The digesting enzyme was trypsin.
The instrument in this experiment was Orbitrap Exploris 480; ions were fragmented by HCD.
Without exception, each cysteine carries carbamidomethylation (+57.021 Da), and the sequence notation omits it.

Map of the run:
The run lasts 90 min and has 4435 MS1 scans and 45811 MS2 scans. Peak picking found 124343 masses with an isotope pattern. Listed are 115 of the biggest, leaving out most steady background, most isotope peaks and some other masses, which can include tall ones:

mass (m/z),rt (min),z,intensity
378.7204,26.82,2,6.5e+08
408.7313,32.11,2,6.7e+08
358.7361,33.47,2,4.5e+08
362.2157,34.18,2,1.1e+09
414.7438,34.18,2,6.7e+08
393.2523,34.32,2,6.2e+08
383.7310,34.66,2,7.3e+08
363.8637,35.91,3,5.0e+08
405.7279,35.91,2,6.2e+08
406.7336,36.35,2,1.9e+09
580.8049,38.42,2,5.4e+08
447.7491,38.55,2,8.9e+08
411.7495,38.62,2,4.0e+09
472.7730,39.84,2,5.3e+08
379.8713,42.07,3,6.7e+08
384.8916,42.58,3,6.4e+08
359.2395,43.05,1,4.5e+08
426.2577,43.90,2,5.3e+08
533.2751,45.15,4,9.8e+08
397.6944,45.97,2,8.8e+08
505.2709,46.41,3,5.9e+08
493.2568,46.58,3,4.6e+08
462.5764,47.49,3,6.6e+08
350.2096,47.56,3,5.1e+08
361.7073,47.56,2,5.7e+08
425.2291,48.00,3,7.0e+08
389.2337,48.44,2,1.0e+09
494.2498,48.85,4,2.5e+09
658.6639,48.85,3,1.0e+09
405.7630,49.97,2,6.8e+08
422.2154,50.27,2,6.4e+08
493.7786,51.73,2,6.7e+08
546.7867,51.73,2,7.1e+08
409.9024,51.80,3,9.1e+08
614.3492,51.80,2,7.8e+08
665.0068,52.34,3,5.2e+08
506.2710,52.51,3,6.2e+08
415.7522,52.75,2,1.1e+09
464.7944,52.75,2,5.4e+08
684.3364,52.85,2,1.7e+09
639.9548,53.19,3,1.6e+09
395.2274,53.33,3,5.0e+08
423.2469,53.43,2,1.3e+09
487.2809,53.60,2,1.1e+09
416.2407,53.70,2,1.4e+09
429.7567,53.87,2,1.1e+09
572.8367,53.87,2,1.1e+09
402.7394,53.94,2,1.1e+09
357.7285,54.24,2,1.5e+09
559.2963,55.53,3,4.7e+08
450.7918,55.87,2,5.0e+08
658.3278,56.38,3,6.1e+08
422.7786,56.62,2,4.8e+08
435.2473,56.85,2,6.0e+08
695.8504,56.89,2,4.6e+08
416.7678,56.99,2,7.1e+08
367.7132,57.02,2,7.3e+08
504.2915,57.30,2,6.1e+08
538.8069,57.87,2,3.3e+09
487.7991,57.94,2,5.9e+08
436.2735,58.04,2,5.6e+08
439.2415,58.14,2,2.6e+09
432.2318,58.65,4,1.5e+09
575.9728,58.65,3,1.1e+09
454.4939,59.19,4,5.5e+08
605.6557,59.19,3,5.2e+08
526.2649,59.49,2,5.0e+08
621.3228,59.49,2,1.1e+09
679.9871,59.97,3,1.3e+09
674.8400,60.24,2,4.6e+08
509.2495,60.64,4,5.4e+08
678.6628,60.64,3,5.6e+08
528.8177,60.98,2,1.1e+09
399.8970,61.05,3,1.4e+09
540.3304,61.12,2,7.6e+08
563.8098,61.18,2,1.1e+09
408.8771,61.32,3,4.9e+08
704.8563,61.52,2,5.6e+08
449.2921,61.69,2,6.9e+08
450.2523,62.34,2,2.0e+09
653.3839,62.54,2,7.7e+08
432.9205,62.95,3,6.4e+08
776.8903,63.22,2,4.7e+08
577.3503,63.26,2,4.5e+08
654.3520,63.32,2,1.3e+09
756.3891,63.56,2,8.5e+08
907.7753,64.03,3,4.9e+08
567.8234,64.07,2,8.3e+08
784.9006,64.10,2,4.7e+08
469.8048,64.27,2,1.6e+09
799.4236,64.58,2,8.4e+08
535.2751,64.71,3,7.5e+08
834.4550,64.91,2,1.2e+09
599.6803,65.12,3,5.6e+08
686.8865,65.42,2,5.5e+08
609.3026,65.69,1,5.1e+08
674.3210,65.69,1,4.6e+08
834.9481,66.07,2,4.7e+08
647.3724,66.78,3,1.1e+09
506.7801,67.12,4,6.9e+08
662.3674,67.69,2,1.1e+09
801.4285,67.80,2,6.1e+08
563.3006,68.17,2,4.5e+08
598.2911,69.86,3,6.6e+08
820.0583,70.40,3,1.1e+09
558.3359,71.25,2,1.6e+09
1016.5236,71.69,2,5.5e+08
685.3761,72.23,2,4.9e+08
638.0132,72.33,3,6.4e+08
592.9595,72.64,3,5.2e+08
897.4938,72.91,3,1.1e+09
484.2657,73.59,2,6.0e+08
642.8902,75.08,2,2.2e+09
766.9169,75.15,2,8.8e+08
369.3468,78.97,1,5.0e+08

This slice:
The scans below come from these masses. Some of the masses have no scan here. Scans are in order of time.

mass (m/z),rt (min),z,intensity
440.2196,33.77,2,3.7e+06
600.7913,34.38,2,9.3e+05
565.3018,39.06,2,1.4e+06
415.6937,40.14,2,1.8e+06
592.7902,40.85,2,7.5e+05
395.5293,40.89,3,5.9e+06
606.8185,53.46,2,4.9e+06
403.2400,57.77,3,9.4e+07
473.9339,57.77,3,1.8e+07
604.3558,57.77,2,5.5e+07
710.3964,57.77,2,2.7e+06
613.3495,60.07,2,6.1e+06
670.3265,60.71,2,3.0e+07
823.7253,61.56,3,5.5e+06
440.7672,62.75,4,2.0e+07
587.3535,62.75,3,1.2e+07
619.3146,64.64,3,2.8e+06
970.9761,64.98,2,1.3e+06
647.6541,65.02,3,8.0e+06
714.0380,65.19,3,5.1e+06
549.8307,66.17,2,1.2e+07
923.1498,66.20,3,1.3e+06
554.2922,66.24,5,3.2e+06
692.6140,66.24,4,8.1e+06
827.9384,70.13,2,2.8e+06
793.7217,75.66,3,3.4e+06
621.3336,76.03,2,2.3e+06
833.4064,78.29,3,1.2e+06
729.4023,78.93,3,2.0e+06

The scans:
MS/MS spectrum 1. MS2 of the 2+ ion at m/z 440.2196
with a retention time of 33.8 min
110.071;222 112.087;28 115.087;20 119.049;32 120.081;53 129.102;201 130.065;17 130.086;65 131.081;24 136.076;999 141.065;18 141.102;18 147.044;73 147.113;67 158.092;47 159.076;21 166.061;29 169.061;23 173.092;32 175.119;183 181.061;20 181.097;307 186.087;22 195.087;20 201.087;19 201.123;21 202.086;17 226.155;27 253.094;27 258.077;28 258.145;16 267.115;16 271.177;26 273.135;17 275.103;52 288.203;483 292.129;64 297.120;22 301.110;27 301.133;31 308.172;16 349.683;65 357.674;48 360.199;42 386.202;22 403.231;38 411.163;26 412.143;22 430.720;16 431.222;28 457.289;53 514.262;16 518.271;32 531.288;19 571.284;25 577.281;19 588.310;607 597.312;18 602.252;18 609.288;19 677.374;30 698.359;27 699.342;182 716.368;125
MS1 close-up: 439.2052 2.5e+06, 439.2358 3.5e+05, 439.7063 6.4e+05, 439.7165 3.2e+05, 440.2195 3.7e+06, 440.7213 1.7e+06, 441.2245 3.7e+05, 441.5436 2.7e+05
Peak labels:
175.119 → y1
288.203 → y2
403.231 → y3
531.288 → y4
588.310 → y5
716.368 → y6
292.129 → b2
158.092 → y1-NH3
271.177 → y2-NH3
386.202 → y3-NH3
514.262 → y4-NH3
571.284 → y5-NH3
698.359 → y6-H2O
699.342 → y6-NH3
349.683 → y6-H2O(2+)
275.103 → b2-NH3
186.087 → QG internal
112.087 → immonium R-NH3
136.076 → immonium Y
Call: YQGQDIR
Estimated confidence: 0.99

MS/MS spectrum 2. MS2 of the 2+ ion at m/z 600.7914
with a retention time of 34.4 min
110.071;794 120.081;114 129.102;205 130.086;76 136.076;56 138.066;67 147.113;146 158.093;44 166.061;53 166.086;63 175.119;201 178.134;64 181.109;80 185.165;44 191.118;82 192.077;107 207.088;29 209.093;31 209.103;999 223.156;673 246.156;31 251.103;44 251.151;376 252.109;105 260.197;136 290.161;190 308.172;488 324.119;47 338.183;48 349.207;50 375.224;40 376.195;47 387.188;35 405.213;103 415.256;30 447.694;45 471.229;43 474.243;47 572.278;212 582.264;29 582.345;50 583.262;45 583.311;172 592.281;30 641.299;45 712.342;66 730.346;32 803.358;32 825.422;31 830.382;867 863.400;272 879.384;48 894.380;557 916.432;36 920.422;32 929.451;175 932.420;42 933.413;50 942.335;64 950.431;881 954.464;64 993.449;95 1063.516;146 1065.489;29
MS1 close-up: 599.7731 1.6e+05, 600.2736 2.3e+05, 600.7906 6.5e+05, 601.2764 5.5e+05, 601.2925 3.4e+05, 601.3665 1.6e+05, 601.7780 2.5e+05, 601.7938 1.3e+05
Peak labels:
175.119 → y1
246.156 → y2
641.299 → y5
712.342 → y6
825.422 → y7
954.464 → y8
158.093 → y1-NH3
471.229 → b4-H2O
592.281 → precursor-NH3(2+)
110.071 → immonium H
Call: VM(ox)ELAHEEAR
Estimated confidence: 0.90
Apparently also in the isolation window: HNASGNMDDLK (2+), giving y1 147.113, b2 252.109, y2 260.197, y3 375.224, y8 879.384, b9 942.335, y9 950.431

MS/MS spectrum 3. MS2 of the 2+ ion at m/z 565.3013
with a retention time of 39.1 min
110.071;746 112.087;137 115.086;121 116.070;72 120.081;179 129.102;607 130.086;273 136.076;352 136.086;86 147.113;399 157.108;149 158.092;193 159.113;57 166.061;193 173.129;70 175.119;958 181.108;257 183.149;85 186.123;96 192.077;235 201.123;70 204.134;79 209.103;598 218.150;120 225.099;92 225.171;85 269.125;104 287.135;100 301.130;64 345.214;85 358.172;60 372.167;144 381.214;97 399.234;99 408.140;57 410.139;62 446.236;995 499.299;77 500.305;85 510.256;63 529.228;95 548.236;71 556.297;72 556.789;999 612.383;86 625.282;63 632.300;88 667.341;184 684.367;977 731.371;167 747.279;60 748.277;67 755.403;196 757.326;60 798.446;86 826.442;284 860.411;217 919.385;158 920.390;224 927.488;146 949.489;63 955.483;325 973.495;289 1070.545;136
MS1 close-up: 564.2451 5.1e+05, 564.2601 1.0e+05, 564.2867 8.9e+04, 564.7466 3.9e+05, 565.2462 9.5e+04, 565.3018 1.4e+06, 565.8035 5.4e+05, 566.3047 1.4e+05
Peak labels:
175.119 → y1
446.236 → y4
632.300 → y6
731.371 → y7
860.411 → y8
973.495 → y9
399.234 → b3
684.367 → b6
755.403 → b7
826.442 → b8
955.483 → b9
157.108 → y1-H2O
158.092 → y1-NH3
287.135 → y2-NH3
358.172 → y3-NH3
667.341 → b6-NH3
798.446 → a8
927.488 → a9
556.297 → precursor-H2O(2+)
556.789 → precursor-NH3(2+)
112.087 → immonium R-NH3
Call: RIEVADAAER
Estimated confidence: 0.99

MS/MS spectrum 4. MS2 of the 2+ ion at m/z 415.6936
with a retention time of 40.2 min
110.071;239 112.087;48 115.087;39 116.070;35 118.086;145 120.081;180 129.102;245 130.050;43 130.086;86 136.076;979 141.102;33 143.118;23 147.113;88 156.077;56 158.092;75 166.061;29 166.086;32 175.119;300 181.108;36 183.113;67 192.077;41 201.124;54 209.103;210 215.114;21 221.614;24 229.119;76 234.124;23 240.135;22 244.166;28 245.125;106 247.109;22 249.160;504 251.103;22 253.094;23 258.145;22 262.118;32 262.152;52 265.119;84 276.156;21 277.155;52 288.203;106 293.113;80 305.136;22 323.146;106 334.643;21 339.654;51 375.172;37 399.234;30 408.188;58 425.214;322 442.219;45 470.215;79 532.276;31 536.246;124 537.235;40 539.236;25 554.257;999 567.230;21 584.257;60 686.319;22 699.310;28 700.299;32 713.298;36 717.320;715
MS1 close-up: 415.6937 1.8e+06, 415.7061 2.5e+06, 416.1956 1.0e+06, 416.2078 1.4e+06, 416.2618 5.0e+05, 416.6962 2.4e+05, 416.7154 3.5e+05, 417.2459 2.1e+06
Peak labels: none
Call: unidentified

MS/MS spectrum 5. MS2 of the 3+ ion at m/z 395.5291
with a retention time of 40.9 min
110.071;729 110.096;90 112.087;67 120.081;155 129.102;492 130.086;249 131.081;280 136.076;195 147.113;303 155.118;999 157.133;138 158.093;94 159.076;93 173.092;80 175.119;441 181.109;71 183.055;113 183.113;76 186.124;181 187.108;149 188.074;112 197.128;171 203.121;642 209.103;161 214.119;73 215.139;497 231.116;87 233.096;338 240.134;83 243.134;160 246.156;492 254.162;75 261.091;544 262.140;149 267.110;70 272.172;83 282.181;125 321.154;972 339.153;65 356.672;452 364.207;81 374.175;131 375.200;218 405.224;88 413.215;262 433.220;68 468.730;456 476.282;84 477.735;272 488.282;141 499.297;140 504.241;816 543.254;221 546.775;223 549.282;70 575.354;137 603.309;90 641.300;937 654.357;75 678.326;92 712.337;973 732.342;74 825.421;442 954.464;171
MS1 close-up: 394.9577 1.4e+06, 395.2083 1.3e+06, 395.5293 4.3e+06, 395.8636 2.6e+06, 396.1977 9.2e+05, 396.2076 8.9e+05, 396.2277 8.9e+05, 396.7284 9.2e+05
Compared with scan 2, the neutral mass is about 16.00 Da lighter. Shared peaks include scan 2's y1, y2, y5, y6, y7 and y8.
Peak labels:
175.119 → y1
246.156 → y2
375.200 → y3
504.241 → y4
641.300 → y5
321.154 → y5(2+)
712.337 → y6
356.672 → y6(2+)
825.421 → y7
413.215 → y7(2+)
954.464 → y8
477.735 → y8(2+)
543.254 → y9(2+)
231.116 → b2
158.093 → y1-NH3
468.730 → y8-H2O(2+)
203.121 → a2
181.109 → AH-CO internal
209.103 → AH internal
215.139 → EL-CO internal
233.096 → ME-CO internal
243.134 → EL internal
261.091 → ME internal
267.110 → HE internal
374.175 → MEL internal
110.071 → immonium H
112.087 → immonium R-NH3
Call: VMELAHEEAR
Estimated confidence: 0.99

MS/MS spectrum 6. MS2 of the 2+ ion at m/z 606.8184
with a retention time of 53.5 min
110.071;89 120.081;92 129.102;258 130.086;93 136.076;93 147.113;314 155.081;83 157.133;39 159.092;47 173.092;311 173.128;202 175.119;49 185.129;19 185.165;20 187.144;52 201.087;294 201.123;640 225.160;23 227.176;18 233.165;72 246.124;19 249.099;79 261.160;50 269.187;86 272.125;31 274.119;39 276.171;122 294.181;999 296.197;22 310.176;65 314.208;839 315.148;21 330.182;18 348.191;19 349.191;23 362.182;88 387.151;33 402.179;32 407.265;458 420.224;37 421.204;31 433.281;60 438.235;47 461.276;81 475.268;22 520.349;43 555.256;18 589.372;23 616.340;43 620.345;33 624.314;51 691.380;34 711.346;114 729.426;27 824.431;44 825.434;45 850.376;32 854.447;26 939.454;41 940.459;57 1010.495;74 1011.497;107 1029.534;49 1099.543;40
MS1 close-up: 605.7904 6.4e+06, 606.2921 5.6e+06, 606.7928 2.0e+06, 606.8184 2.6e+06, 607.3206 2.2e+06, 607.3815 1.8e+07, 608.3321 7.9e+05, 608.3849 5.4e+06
Peak labels:
147.113 → y1
349.191 → y3
620.345 → y6
691.380 → y7
854.447 → y8
1099.543 → y11
201.123 → b2
129.102 → y1-H2O
130.086 → y1-NH3
173.128 → a2
136.076 → immonium Y
Call: ISGTYASAIMAK
Estimated confidence: 0.99
Apparently also in the isolation window: AEADISWQYK (2+), giving b2 201.087, b3 272.125, y2 310.176, b4 387.151, y3 438.235, y4 624.314, y5 711.346, y6 824.431, y7 939.454, y8 1010.495

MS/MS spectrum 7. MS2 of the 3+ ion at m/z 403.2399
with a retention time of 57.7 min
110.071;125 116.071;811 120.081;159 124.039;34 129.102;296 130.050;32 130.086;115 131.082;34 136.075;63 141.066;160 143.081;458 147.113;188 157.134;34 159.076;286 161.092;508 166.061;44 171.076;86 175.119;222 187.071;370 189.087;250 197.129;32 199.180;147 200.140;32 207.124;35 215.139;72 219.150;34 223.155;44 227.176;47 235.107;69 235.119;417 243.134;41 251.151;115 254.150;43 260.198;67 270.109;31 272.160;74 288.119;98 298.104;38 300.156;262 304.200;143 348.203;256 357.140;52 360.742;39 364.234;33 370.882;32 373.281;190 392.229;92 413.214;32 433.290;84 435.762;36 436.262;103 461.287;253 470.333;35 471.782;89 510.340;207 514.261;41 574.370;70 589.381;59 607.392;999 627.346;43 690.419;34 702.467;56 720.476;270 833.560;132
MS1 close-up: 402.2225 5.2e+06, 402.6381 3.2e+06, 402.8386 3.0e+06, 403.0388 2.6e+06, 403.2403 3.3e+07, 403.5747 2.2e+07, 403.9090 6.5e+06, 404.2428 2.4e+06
Peak labels:
147.113 → y1
260.198 → y2
373.281 → y3
510.340 → y4
607.392 → y5
304.200 → y5(2+)
720.476 → y6
360.742 → y6(2+)
833.560 → y7
189.087 → b2
129.102 → y1-H2O
130.086 → y1-NH3
171.076 → b2-H2O
357.140 → b4-H2O
161.092 → a2
270.109 → TGE-H2O internal
288.119 → TGE internal
300.156 → GEI internal
348.203 → LPH internal
364.234 → HLL internal
461.287 → ILPH internal
110.071 → immonium H
Call: STGEILPHLLK
Estimated confidence: 0.99

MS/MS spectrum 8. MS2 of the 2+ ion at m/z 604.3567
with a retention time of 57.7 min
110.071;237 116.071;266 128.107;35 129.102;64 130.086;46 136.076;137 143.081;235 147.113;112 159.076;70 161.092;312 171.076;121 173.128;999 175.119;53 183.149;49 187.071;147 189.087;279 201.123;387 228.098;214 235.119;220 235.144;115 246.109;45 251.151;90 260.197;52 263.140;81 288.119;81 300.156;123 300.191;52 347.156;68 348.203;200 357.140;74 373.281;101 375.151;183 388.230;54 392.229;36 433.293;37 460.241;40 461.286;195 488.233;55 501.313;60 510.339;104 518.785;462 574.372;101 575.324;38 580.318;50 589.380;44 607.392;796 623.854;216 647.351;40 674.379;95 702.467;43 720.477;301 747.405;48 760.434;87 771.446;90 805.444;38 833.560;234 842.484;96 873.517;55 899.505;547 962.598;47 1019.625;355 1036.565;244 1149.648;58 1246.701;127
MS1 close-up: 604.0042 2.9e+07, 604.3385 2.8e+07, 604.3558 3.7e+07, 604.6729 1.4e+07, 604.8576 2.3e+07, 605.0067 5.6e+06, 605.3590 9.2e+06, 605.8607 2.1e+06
Same neutral mass as scan 7, in a different charge state and at about the same time. Recurring here: that scan's b2, y1, y2, y3, y4, y5, y6 and y7.
Peak labels:
147.113 → y1
260.197 → y2
373.281 → y3
510.339 → y4
607.392 → y5
720.477 → y6
833.560 → y7
962.598 → y8
1019.625 → y9
189.087 → b2
246.109 → b3
375.151 → b4
488.233 → b5
129.102 → y1-H2O
130.086 → y1-NH3
501.313 → y9-H2O(2+)
171.076 → b2-H2O
228.098 → b3-H2O
357.140 → b4-H2O
161.092 → a2
347.156 → a4
460.241 → a5
288.119 → TGE internal
300.156 → GEI internal
348.203 → LPH internal
461.286 → ILPH internal
110.071 → immonium H
Call: STGEILPHLLK
Estimated confidence: 0.99
Apparently also in the isolation window: SIVYTPLHGAGNVLVNR (3+), giving y1 175.119, b2 201.123, b3 300.191, y3 388.230, y7 771.446, y8 842.484, y9 899.505, y10 1036.565, y11 1149.648, y12 1246.701

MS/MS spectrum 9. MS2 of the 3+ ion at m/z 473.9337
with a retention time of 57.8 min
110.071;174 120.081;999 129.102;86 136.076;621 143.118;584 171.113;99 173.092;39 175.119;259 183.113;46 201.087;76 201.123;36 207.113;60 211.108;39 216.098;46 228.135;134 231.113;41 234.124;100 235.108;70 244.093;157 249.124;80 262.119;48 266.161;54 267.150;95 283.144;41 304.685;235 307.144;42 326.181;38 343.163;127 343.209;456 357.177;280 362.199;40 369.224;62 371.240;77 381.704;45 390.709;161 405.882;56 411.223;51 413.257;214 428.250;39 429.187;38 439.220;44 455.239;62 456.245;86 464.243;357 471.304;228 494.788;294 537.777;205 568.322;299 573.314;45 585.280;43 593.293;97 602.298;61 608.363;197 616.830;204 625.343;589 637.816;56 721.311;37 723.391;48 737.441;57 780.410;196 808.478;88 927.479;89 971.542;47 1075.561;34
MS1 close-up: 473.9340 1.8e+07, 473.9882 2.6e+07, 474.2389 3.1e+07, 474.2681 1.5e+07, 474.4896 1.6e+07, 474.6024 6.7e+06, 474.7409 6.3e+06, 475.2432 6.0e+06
Peak labels:
175.119 → y1
371.240 → y3
413.257 → y7(2+)
494.788 → y8(2+)
568.322 → y9(2+)
625.343 → y10(2+)
171.113 → b2
737.441 → y6-NH3
369.224 → y6-NH3(2+)
808.478 → y7-NH3
971.542 → y8-NH3
616.830 → y10-NH3(2+)
143.118 → a2
207.113 → YA-CO internal
228.135 → LN internal
234.124 → NF-CO internal
235.108 → YA internal
262.119 → NF internal
120.081 → immonium F
136.076 → immonium Y
Call: GLNFYANIRPVR
Estimated confidence: 0.99

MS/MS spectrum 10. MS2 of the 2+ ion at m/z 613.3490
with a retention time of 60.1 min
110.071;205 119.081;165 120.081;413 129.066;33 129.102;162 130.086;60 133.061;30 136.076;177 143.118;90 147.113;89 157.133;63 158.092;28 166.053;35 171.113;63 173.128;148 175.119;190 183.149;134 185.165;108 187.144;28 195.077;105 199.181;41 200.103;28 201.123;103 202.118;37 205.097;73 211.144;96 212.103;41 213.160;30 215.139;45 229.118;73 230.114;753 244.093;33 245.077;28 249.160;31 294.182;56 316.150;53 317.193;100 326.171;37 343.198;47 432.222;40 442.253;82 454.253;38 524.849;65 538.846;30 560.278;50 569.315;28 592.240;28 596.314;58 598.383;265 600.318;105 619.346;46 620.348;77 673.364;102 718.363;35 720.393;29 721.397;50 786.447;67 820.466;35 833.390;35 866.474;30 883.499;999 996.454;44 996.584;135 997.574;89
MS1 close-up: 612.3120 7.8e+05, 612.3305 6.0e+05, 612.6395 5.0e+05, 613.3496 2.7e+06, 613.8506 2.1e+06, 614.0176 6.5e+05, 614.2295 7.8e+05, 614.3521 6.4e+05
Peak labels:
175.119 → y1
317.193 → y3
432.222 → y4
560.278 → y5
673.364 → y6
786.447 → y7
883.499 → y8
442.253 → y8(2+)
996.584 → y9
230.114 → b2
343.198 → b3
158.092 → y1-NH3
866.474 → y8-NH3
212.103 → b2-H2O
326.171 → b3-NH3
202.118 → a2
183.149 → IP-CO internal
211.144 → IP internal
244.093 → QD internal
Call: TQIPLLQDAAR
Estimated confidence: 0.99

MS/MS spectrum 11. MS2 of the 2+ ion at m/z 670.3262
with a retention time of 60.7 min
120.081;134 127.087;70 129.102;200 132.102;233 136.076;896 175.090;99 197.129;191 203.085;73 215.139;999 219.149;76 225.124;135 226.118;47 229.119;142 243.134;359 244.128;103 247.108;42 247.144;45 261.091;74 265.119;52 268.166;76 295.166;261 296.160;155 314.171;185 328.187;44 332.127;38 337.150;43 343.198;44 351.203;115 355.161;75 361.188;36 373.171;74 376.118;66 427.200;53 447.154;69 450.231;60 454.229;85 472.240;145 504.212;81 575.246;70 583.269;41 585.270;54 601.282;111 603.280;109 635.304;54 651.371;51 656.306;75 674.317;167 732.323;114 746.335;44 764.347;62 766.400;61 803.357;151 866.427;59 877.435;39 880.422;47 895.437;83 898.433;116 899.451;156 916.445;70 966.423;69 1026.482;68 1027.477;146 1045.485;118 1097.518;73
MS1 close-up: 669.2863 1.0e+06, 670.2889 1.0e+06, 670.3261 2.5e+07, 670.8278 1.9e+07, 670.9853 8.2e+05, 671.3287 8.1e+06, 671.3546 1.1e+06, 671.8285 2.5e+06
Peak labels:
132.102 → y1
295.166 → y2
651.371 → y5
766.400 → y6
895.437 → y7
1026.482 → y8
1097.518 → y9
243.134 → b2
314.171 → b3
916.445 → b8
1045.485 → b9
877.435 → y7-H2O
225.124 → b2-H2O
296.160 → b3-H2O
427.200 → b4-H2O
898.433 → b8-H2O
1027.477 → b9-H2O
215.139 → a2
175.090 → AM-CO internal
203.085 → AM internal
229.119 → VE internal
244.128 → DK internal
261.091 → ME internal
332.127 → AME internal
343.198 → DKV internal
355.161 → EDK-H2O internal
373.171 → EDK internal
376.118 → MED internal
447.154 → AMED internal
472.240 → EDKV internal
504.212 → MEDK internal
136.076 → immonium Y
Call: ELAMEDKVEYL
Estimated confidence: 0.99

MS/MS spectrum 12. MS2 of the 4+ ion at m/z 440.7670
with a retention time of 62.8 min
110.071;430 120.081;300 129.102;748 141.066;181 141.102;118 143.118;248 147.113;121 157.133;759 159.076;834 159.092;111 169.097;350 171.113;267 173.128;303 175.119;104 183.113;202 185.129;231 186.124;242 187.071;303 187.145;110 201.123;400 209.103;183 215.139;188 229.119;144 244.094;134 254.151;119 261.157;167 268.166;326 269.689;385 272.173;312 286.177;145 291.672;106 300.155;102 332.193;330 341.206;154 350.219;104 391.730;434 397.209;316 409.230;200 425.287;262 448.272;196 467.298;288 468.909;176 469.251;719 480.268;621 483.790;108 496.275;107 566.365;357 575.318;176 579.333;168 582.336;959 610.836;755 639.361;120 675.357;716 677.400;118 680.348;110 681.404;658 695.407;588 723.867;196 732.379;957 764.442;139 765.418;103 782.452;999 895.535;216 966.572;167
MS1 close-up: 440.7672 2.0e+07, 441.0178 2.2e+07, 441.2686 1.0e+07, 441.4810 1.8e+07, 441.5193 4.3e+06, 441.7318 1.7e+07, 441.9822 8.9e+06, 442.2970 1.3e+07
Peak labels:
147.113 → y1
261.157 → y3
332.193 → y4
469.251 → y5
582.336 → y6
291.672 → y6(2+)
681.404 → y7
341.206 → y7(2+)
782.452 → y8
391.730 → y8(2+)
895.535 → y9
448.272 → y9(2+)
966.572 → y10
483.790 → y10(2+)
171.113 → b2
467.298 → b5
566.365 → b6
695.407 → b7
129.102 → y1-H2O
186.124 → y2-H2O
764.442 → y8-H2O
765.418 → y8-NH3
141.102 → b3-H2O(2+)
677.400 → b7-H2O
143.118 → a2
268.166 → PAV internal
286.177 → ALT internal
350.219 → VLH internal
397.209 → PAVE internal
496.275 → PAVEV internal
110.071 → immonium H
Call: LGKPAVEVALTVLHAGGK
Estimated confidence: 0.99
Apparently also in the isolation window: DAINEALRDWVAHPR (4+), giving y1 175.119, b2 187.071, y2 272.173, b3 300.155, y3 409.230, y4 480.268, y5 579.333

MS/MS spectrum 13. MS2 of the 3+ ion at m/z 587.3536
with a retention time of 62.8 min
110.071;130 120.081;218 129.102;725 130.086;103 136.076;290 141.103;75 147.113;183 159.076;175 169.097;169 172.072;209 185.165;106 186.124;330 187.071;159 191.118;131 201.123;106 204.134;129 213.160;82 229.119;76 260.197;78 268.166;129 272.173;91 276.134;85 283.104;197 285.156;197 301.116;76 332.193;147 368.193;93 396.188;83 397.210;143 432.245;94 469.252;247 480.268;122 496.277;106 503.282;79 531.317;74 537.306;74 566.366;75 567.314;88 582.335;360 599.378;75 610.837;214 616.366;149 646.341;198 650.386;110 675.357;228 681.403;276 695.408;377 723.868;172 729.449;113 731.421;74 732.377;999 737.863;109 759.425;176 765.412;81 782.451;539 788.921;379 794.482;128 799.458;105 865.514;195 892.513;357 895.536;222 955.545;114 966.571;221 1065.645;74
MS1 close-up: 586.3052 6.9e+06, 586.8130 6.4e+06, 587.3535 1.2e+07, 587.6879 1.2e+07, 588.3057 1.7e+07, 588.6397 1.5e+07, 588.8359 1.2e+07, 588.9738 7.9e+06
Same neutral mass as scan 12, in a different charge state and at about the same time. The peaks in common include scan 12's y1, y4, y5, y6, y7, y8, y9 and y10.
Peak labels:
147.113 → y1
204.134 → y2
332.193 → y4
469.252 → y5
582.335 → y6
681.403 → y7
782.451 → y8
895.536 → y9
966.571 → y10
1065.645 → y11
731.421 → y15(2+)
566.366 → b6
695.408 → b7
794.482 → b8
865.514 → b9
129.102 → y1-H2O
130.086 → y1-NH3
186.124 → y2-H2O
141.103 → b3-H2O(2+)
531.317 → b11-H2O(2+)
268.166 → PAV internal
397.210 → PAVE internal
496.277 → PAVEV internal
567.314 → PAVEVA internal
110.071 → immonium H
Call: LGKPAVEVALTVLHAGGK
Estimated confidence: 0.99

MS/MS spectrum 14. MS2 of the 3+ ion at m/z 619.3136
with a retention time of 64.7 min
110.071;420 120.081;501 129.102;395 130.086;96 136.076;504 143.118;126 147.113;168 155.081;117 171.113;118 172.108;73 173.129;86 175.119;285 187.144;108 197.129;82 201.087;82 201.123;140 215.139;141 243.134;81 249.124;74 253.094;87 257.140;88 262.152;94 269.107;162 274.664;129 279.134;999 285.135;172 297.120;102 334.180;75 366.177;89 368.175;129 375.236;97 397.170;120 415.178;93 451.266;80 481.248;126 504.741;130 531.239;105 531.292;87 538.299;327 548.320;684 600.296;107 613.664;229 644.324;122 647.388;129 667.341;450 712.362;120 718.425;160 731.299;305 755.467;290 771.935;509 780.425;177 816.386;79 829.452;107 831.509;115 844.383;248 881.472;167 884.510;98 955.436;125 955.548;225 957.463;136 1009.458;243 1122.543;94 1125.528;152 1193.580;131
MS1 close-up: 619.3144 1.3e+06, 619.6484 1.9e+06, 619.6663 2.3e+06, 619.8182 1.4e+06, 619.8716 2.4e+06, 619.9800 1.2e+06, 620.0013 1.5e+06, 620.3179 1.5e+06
Peak labels:
175.119 → y1
262.152 → y2
375.236 → y3
538.299 → y4
667.341 → y5
780.425 → y6
881.472 → y7
269.107 → b2
368.175 → b3
531.239 → b4
644.324 → b5
110.071 → immonium H
136.076 → immonium Y
Call: MHVYLTTETLEYLSR
Estimated confidence: 0.99

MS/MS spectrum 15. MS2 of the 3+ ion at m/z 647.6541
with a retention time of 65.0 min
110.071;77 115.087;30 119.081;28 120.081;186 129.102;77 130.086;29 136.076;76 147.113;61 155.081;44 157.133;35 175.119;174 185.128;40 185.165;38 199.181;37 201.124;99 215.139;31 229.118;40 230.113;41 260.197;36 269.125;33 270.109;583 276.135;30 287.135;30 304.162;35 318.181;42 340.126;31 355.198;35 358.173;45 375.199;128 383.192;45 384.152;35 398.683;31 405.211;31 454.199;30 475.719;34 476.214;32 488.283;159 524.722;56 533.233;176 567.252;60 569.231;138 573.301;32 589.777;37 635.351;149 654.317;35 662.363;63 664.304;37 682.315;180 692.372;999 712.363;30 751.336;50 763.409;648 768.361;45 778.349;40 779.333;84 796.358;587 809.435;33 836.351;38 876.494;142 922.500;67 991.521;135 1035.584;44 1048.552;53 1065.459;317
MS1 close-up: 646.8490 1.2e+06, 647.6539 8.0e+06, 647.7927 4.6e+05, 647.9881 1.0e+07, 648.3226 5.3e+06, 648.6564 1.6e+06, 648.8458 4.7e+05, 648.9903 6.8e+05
Peak labels:
175.119 → y1
304.162 → y2
375.199 → y3
488.283 → y4
635.351 → y5
318.181 → y5(2+)
692.372 → y6
763.409 → y7
876.494 → y8
991.521 → y9
573.301 → y11(2+)
230.113 → b2
569.231 → b5
682.315 → b6
796.358 → b7
398.683 → b7(2+)
475.719 → b9(2+)
1065.459 → b10
533.233 → b10(2+)
589.777 → b11(2+)
287.135 → y2-NH3
358.173 → y3-NH3
664.304 → b6-H2O
778.349 → b7-H2O
779.333 → b7-NH3
524.722 → b10-NH3(2+)
654.317 → a6
768.361 → a7
155.081 → PG internal
157.133 → LA-CO internal
185.128 → LA internal
201.124 → DI-CO internal
229.118 → DI internal
269.125 → NPG internal
270.109 → PGD internal
276.135 → AGF internal
340.126 → SHD internal
383.192 → PGDL internal
384.152 → NPGD internal
110.071 → immonium H
120.081 → immonium F
Call: TQSHDINPGDLAGFLAER
Estimated confidence: 0.99

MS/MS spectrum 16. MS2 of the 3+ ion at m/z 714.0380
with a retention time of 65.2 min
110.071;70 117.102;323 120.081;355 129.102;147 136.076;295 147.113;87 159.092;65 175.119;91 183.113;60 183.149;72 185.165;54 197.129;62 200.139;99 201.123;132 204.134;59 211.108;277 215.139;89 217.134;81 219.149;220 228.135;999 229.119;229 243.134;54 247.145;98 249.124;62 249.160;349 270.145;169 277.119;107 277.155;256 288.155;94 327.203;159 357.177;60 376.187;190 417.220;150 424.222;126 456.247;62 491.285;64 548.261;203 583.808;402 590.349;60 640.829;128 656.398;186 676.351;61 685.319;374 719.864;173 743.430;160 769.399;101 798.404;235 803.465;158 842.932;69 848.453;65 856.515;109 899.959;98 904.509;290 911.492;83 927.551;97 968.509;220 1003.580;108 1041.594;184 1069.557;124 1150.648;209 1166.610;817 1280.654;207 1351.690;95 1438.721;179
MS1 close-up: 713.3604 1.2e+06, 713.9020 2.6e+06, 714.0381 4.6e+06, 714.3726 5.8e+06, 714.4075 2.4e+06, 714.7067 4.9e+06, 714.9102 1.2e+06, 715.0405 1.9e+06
Peak labels:
175.119 → y1
417.220 → y4
548.261 → y5
685.319 → y6
798.404 → y7
911.492 → y8
968.509 → y9
1069.557 → y10
1166.610 → y11
583.808 → y11(2+)
1280.654 → y12
640.829 → y12(2+)
1351.690 → y13
676.351 → y13(2+)
1438.721 → y14
719.864 → y14(2+)
769.399 → y15(2+)
842.932 → y16(2+)
228.135 → b2
327.203 → b3
456.247 → b4
211.108 → b2-NH3
200.139 → a2
201.123 → VE-CO internal
219.149 → FV-CO internal
229.119 → VE internal
247.145 → FV internal
249.124 → EF-CO internal
277.119 → EF internal
357.177 → QVE internal
376.187 → VEF internal
110.071 → immonium H
120.081 → immonium F
Call: VQVEFVSANPTGLLHMGNAR
Estimated confidence: 0.99

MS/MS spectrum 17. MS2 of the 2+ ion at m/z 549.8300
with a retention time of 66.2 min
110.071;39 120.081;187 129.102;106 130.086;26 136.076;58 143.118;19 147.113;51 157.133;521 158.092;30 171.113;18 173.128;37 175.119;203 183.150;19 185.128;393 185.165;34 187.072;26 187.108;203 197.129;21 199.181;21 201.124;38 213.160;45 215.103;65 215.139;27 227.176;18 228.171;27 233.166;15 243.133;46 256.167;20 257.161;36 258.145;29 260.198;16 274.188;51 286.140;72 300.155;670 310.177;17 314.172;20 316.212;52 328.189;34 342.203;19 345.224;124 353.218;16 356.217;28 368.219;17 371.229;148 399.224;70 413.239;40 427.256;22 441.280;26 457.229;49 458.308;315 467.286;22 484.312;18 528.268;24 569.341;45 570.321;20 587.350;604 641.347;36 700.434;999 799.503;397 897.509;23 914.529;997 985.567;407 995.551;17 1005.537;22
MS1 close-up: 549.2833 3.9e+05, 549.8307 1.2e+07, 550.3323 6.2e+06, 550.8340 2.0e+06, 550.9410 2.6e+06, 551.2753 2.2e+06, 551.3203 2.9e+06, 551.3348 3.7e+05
Peak labels:
175.119 → y1
274.188 → y2
345.224 → y3
458.308 → y4
587.350 → y5
700.434 → y6
799.503 → y7
914.529 → y8
985.567 → y9
185.128 → b2
300.155 → b3
399.224 → b4
641.347 → b6
158.092 → y1-NH3
257.161 → y2-NH3
441.280 → y4-NH3
569.341 → y5-H2O
570.321 → y5-NH3
897.509 → y8-NH3
157.133 → a2
371.229 → a4
143.118 → AV-CO internal
171.113 → AV internal
185.165 → VL-CO internal
187.072 → AD internal
187.108 → DV-CO internal
213.160 → VL internal
215.103 → DV internal
215.139 → LE-CO internal
243.133 → LE internal
286.140 → ADV internal
314.172 → ELA internal
328.189 → DVL internal
342.203 → VLE internal
356.217 → LEL internal
413.239 → ELAV internal
427.256 → LELA internal
457.229 → DVLE internal
Call: LADVLELAVR
Estimated confidence: 0.99

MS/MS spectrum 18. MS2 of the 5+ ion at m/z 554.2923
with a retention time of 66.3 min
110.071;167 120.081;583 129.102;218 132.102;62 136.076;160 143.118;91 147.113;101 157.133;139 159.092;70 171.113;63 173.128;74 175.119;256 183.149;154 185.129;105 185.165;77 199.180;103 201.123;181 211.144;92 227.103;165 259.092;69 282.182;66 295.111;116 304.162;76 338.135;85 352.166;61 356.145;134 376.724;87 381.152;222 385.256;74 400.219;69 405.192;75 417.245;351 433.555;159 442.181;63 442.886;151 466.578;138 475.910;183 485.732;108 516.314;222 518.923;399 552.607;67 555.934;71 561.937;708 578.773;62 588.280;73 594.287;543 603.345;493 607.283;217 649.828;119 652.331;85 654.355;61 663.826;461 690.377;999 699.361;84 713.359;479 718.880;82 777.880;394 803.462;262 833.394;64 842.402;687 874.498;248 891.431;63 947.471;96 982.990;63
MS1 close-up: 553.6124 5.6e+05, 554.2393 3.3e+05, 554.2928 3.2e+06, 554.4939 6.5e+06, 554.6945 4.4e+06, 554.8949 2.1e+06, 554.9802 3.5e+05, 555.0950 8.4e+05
Peak labels:
175.119 → y1
304.162 → y2
417.245 → y3
516.314 → y4
603.345 → y5
690.377 → y6
803.462 → y7
874.498 → y8
381.152 → b3
833.394 → b7
485.732 → b8(2+)
578.773 → b9(2+)
607.283 → b10(2+)
405.192 → b10(3+)
663.826 → b11(2+)
442.886 → b11(3+)
713.359 → b12(2+)
475.910 → b12(3+)
777.880 → b13(2+)
518.923 → b13(3+)
842.402 → b14(2+)
561.937 → b14(3+)
594.287 → b15(3+)
947.471 → b16(2+)
982.990 → b17(2+)
400.219 → y3-NH3
143.118 → GL-CO internal
157.133 → LA-CO internal
171.113 → GL internal
173.128 → LS-CO internal
183.149 → PL-CO internal
185.129 → LA internal
201.123 → LS internal
211.144 → PL internal
227.103 → EP internal
259.092 → EE internal
282.182 → PLA internal
338.135 → EEP-H2O internal
356.145 → EEP internal
110.071 → immonium H
159.092 → immonium W
Call: HQDQRPAHWGLVEEPLALSSVLER
Estimated confidence: 0.99

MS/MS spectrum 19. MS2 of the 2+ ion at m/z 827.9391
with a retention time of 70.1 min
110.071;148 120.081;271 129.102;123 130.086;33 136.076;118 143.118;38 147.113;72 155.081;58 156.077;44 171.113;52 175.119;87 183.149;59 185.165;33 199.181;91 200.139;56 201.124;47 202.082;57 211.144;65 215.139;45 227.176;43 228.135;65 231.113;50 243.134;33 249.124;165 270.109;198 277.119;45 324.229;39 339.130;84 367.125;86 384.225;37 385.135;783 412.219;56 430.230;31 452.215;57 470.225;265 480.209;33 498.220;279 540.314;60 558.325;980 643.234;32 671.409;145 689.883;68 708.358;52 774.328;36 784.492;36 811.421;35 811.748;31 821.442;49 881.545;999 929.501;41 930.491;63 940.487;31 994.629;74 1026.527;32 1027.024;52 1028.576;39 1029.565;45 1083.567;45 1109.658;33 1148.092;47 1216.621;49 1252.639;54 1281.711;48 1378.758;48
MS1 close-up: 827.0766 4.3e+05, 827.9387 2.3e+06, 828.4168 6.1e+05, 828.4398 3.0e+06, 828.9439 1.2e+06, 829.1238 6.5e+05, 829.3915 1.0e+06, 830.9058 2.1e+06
Peak labels: none
Call: no reliable match

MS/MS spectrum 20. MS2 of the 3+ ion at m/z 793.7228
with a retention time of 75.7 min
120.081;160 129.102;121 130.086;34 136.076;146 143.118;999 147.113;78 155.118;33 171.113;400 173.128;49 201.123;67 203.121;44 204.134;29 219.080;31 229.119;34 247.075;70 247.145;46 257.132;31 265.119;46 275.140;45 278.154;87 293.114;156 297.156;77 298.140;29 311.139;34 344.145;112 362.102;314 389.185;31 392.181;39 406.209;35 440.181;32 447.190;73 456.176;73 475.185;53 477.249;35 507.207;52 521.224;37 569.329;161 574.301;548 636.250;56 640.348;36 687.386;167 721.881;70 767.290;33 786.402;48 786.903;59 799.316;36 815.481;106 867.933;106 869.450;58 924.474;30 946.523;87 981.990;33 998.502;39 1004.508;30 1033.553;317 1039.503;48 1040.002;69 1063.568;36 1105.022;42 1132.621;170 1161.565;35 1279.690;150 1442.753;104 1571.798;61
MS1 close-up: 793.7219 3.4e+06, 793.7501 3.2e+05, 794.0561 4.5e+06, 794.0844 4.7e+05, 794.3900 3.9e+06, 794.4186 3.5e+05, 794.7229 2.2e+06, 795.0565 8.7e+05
Peak labels:
147.113 → y1
278.154 → y2
406.209 → y3
477.249 → y4
574.301 → y5
687.386 → y6
815.481 → y7
946.523 → y8
1033.553 → y9
1132.621 → y10
1279.690 → y11
640.348 → y11(2+)
1442.753 → y12
721.881 → y12(2+)
1571.798 → y13
786.402 → y13(2+)
867.933 → y14(2+)
924.474 → y15(2+)
981.990 → y16(2+)
1039.503 → y17(2+)
1105.022 → y18(2+)
171.113 → b2
129.102 → y1-H2O
130.086 → y1-NH3
389.185 → y3-NH3
143.118 → a2
201.123 → DL-CO internal
219.080 → SM internal
229.119 → DL internal
247.075 → MD internal
247.145 → FV internal
265.119 → YE-CO internal
293.114 → YE internal
297.156 → PAQ internal
311.139 → YF internal
344.145 → DDL internal
362.102 → MDD internal
392.181 → DLY internal
440.181 → EYF internal
456.176 → YEY internal
475.185 → MDDL internal
507.207 → DDLY internal
521.224 → DLYE internal
120.081 → immonium F
136.076 → immonium Y
786.903 → y13(2+) iso1
1040.002 → y17(2+) iso1
Call: AVMDDLYEYFVSMKLPAQMK
Estimated confidence: 0.99

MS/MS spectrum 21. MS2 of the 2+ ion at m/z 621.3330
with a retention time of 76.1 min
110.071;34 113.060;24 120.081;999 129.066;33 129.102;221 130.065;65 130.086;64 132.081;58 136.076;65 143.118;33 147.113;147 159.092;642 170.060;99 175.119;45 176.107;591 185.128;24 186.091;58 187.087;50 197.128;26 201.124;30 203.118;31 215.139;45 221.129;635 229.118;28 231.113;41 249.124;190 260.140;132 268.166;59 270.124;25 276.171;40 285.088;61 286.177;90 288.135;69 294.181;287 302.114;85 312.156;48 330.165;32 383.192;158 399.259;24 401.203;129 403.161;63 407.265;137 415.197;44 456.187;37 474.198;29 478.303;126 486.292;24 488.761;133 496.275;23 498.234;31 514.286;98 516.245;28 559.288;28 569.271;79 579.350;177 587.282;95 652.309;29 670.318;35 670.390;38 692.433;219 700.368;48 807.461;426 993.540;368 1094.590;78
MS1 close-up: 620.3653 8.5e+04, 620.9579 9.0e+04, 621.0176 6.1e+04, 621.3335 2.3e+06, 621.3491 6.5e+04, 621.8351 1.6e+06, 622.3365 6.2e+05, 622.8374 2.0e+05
Peak labels:
147.113 → y1
294.181 → y2
407.265 → y3
478.303 → y4
579.350 → y5
692.433 → y6
807.461 → y7
993.540 → y8
1094.590 → y9
249.124 → b2
129.102 → y1-H2O
130.086 → y1-NH3
276.171 → y2-H2O
488.761 → y8-NH3(2+)
231.113 → b2-H2O
221.129 → a2
185.128 → AI internal
197.128 → LT-H2O internal
201.124 → DL-CO internal
215.139 → LT internal
229.118 → DL internal
260.140 → TW-CO internal
268.166 → LTA-H2O internal
270.124 → TW-H2O internal
286.177 → LTA internal
288.135 → TW internal
302.114 → WD internal
312.156 → DLT-H2O internal
330.165 → DLT internal
399.259 → LTAI internal
401.203 → DLTA internal
403.161 → TWD internal
415.197 → WDL internal
516.245 → TWDL internal
120.081 → immonium F
159.092 → immonium W
Call: FTWDLTAIFK
Estimated confidence: 0.99

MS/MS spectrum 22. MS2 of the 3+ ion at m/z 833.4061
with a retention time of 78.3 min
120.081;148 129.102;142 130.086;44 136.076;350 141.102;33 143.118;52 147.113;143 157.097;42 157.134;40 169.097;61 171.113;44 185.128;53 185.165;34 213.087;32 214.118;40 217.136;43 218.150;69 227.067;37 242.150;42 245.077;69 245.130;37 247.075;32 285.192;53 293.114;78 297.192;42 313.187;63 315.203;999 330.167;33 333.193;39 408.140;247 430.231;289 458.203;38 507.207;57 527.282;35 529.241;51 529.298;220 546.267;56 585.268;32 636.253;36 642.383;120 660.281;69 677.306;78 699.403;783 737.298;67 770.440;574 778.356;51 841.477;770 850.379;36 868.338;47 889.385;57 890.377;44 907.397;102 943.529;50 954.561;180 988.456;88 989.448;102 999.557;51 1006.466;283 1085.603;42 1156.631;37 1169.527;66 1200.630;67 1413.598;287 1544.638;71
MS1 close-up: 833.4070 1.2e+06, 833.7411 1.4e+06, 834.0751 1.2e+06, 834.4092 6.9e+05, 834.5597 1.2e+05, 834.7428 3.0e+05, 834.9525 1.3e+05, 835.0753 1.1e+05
Peak labels:
147.113 → y1
218.150 → y2
315.203 → y3
430.231 → y4
529.298 → y5
642.383 → y6
699.403 → y7
770.440 → y8
841.477 → y9
954.561 → y10
1085.603 → y11
1200.630 → y12
157.097 → b2
214.118 → b3
546.267 → b6
677.306 → b7
778.356 → b8
907.397 → b9
1006.466 → b10
1169.527 → b11
1413.598 → b13
1544.638 → b14
130.086 → y1-NH3
297.192 → y3-H2O
458.203 → b5-NH3
529.241 → b6-NH3
660.281 → b7-NH3
889.385 → b9-H2O
890.377 → b9-NH3
988.456 → b10-H2O
989.448 → b10-NH3
129.102 → a2
141.102 → PA-CO internal
143.118 → GI-CO internal
157.134 → IA-CO internal
169.097 → PA internal
171.113 → GI internal
185.128 → IA internal
213.087 → DP internal
217.136 → MI-CO internal
227.067 → ED-H2O internal
242.150 → AGI internal
245.077 → ED internal
245.130 → MI internal
247.075 → DM internal
293.114 → YE internal
313.187 → IAAG internal
330.167 → TEV internal
408.140 → YED internal
507.207 → VYED internal
120.081 → immonium F
136.076 → immonium Y
Call: GVGFNAMTEVYEDMIAAGIVDPAK
Estimated confidence: 0.99

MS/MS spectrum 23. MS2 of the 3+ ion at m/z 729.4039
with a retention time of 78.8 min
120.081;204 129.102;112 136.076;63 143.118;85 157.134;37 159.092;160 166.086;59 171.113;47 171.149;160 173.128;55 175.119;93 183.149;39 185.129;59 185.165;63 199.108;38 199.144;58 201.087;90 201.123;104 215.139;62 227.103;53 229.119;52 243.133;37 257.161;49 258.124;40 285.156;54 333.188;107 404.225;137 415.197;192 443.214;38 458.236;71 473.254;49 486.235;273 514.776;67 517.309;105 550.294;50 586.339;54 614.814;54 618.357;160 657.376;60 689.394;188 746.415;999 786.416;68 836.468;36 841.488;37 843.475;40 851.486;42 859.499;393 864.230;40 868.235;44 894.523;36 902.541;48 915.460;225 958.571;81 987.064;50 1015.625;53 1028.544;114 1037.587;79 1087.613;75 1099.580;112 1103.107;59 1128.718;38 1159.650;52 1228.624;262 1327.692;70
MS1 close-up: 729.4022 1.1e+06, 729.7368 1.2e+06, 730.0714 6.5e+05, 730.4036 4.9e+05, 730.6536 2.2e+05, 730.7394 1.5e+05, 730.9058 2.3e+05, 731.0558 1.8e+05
Peak labels:
175.119 → y1
333.188 → y3
404.225 → y4
517.309 → y5
618.357 → y6
689.394 → y7
746.415 → y8
859.499 → y9
958.571 → y10
1087.613 → y11
473.254 → b4
586.339 → b5
657.376 → b6
786.416 → b7
915.460 → b8
458.236 → b8(2+)
1028.544 → b9
514.776 → b9(2+)
1099.580 → b10
550.294 → b10(2+)
1228.624 → b11
614.814 → b11(2+)
1327.692 → b12
841.488 → y9-H2O
285.156 → b5-NH3(2+)
143.118 → LG-CO internal
157.134 → LA-CO internal
171.113 → LG internal
185.129 → LA internal
201.087 → AE internal
201.123 → EV-CO internal
215.139 → TL internal
229.119 → EV internal
243.133 → EL internal
443.214 → LAEE internal
Call: KNMVLAEELAEVLGATLAGTR
Estimated confidence: 0.99

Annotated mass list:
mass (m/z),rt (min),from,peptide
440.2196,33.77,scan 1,YQGQDIR
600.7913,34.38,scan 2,VM(ox)ELAHEEAR
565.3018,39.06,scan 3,RIEVADAAER
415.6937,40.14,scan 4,not assigned
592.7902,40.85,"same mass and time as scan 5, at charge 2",VMELAHEEAR
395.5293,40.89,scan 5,VMELAHEEAR
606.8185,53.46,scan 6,ISGTYASAIMAK
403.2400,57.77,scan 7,STGEILPHLLK
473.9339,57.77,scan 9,GLNFYANIRPVR
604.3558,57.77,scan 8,STGEILPHLLK
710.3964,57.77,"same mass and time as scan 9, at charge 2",GLNFYANIRPVR
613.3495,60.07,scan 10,TQIPLLQDAAR
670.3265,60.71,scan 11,ELAMEDKVEYL
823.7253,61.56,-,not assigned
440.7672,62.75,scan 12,LGKPAVEVALTVLHAGGK
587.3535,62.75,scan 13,LGKPAVEVALTVLHAGGK
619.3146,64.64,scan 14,MHVYLTTETLEYLSR
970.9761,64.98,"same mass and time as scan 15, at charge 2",TQSHDINPGDLAGFLAER
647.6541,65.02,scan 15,TQSHDINPGDLAGFLAER
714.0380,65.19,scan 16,VQVEFVSANPTGLLHMGNAR
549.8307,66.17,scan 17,LADVLELAVR
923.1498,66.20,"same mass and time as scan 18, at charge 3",HQDQRPAHWGLVEEPLALSSVLER
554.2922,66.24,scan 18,HQDQRPAHWGLVEEPLALSSVLER
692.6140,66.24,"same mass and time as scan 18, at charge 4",HQDQRPAHWGLVEEPLALSSVLER
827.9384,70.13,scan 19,not assigned
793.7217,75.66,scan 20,AVMDDLYEYFVSMKLPAQMK
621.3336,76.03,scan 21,FTWDLTAIFK
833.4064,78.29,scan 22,GVGFNAMTEVYEDMIAAGIVDPAK
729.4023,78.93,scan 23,KNMVLAEELAEVLGATLAGTR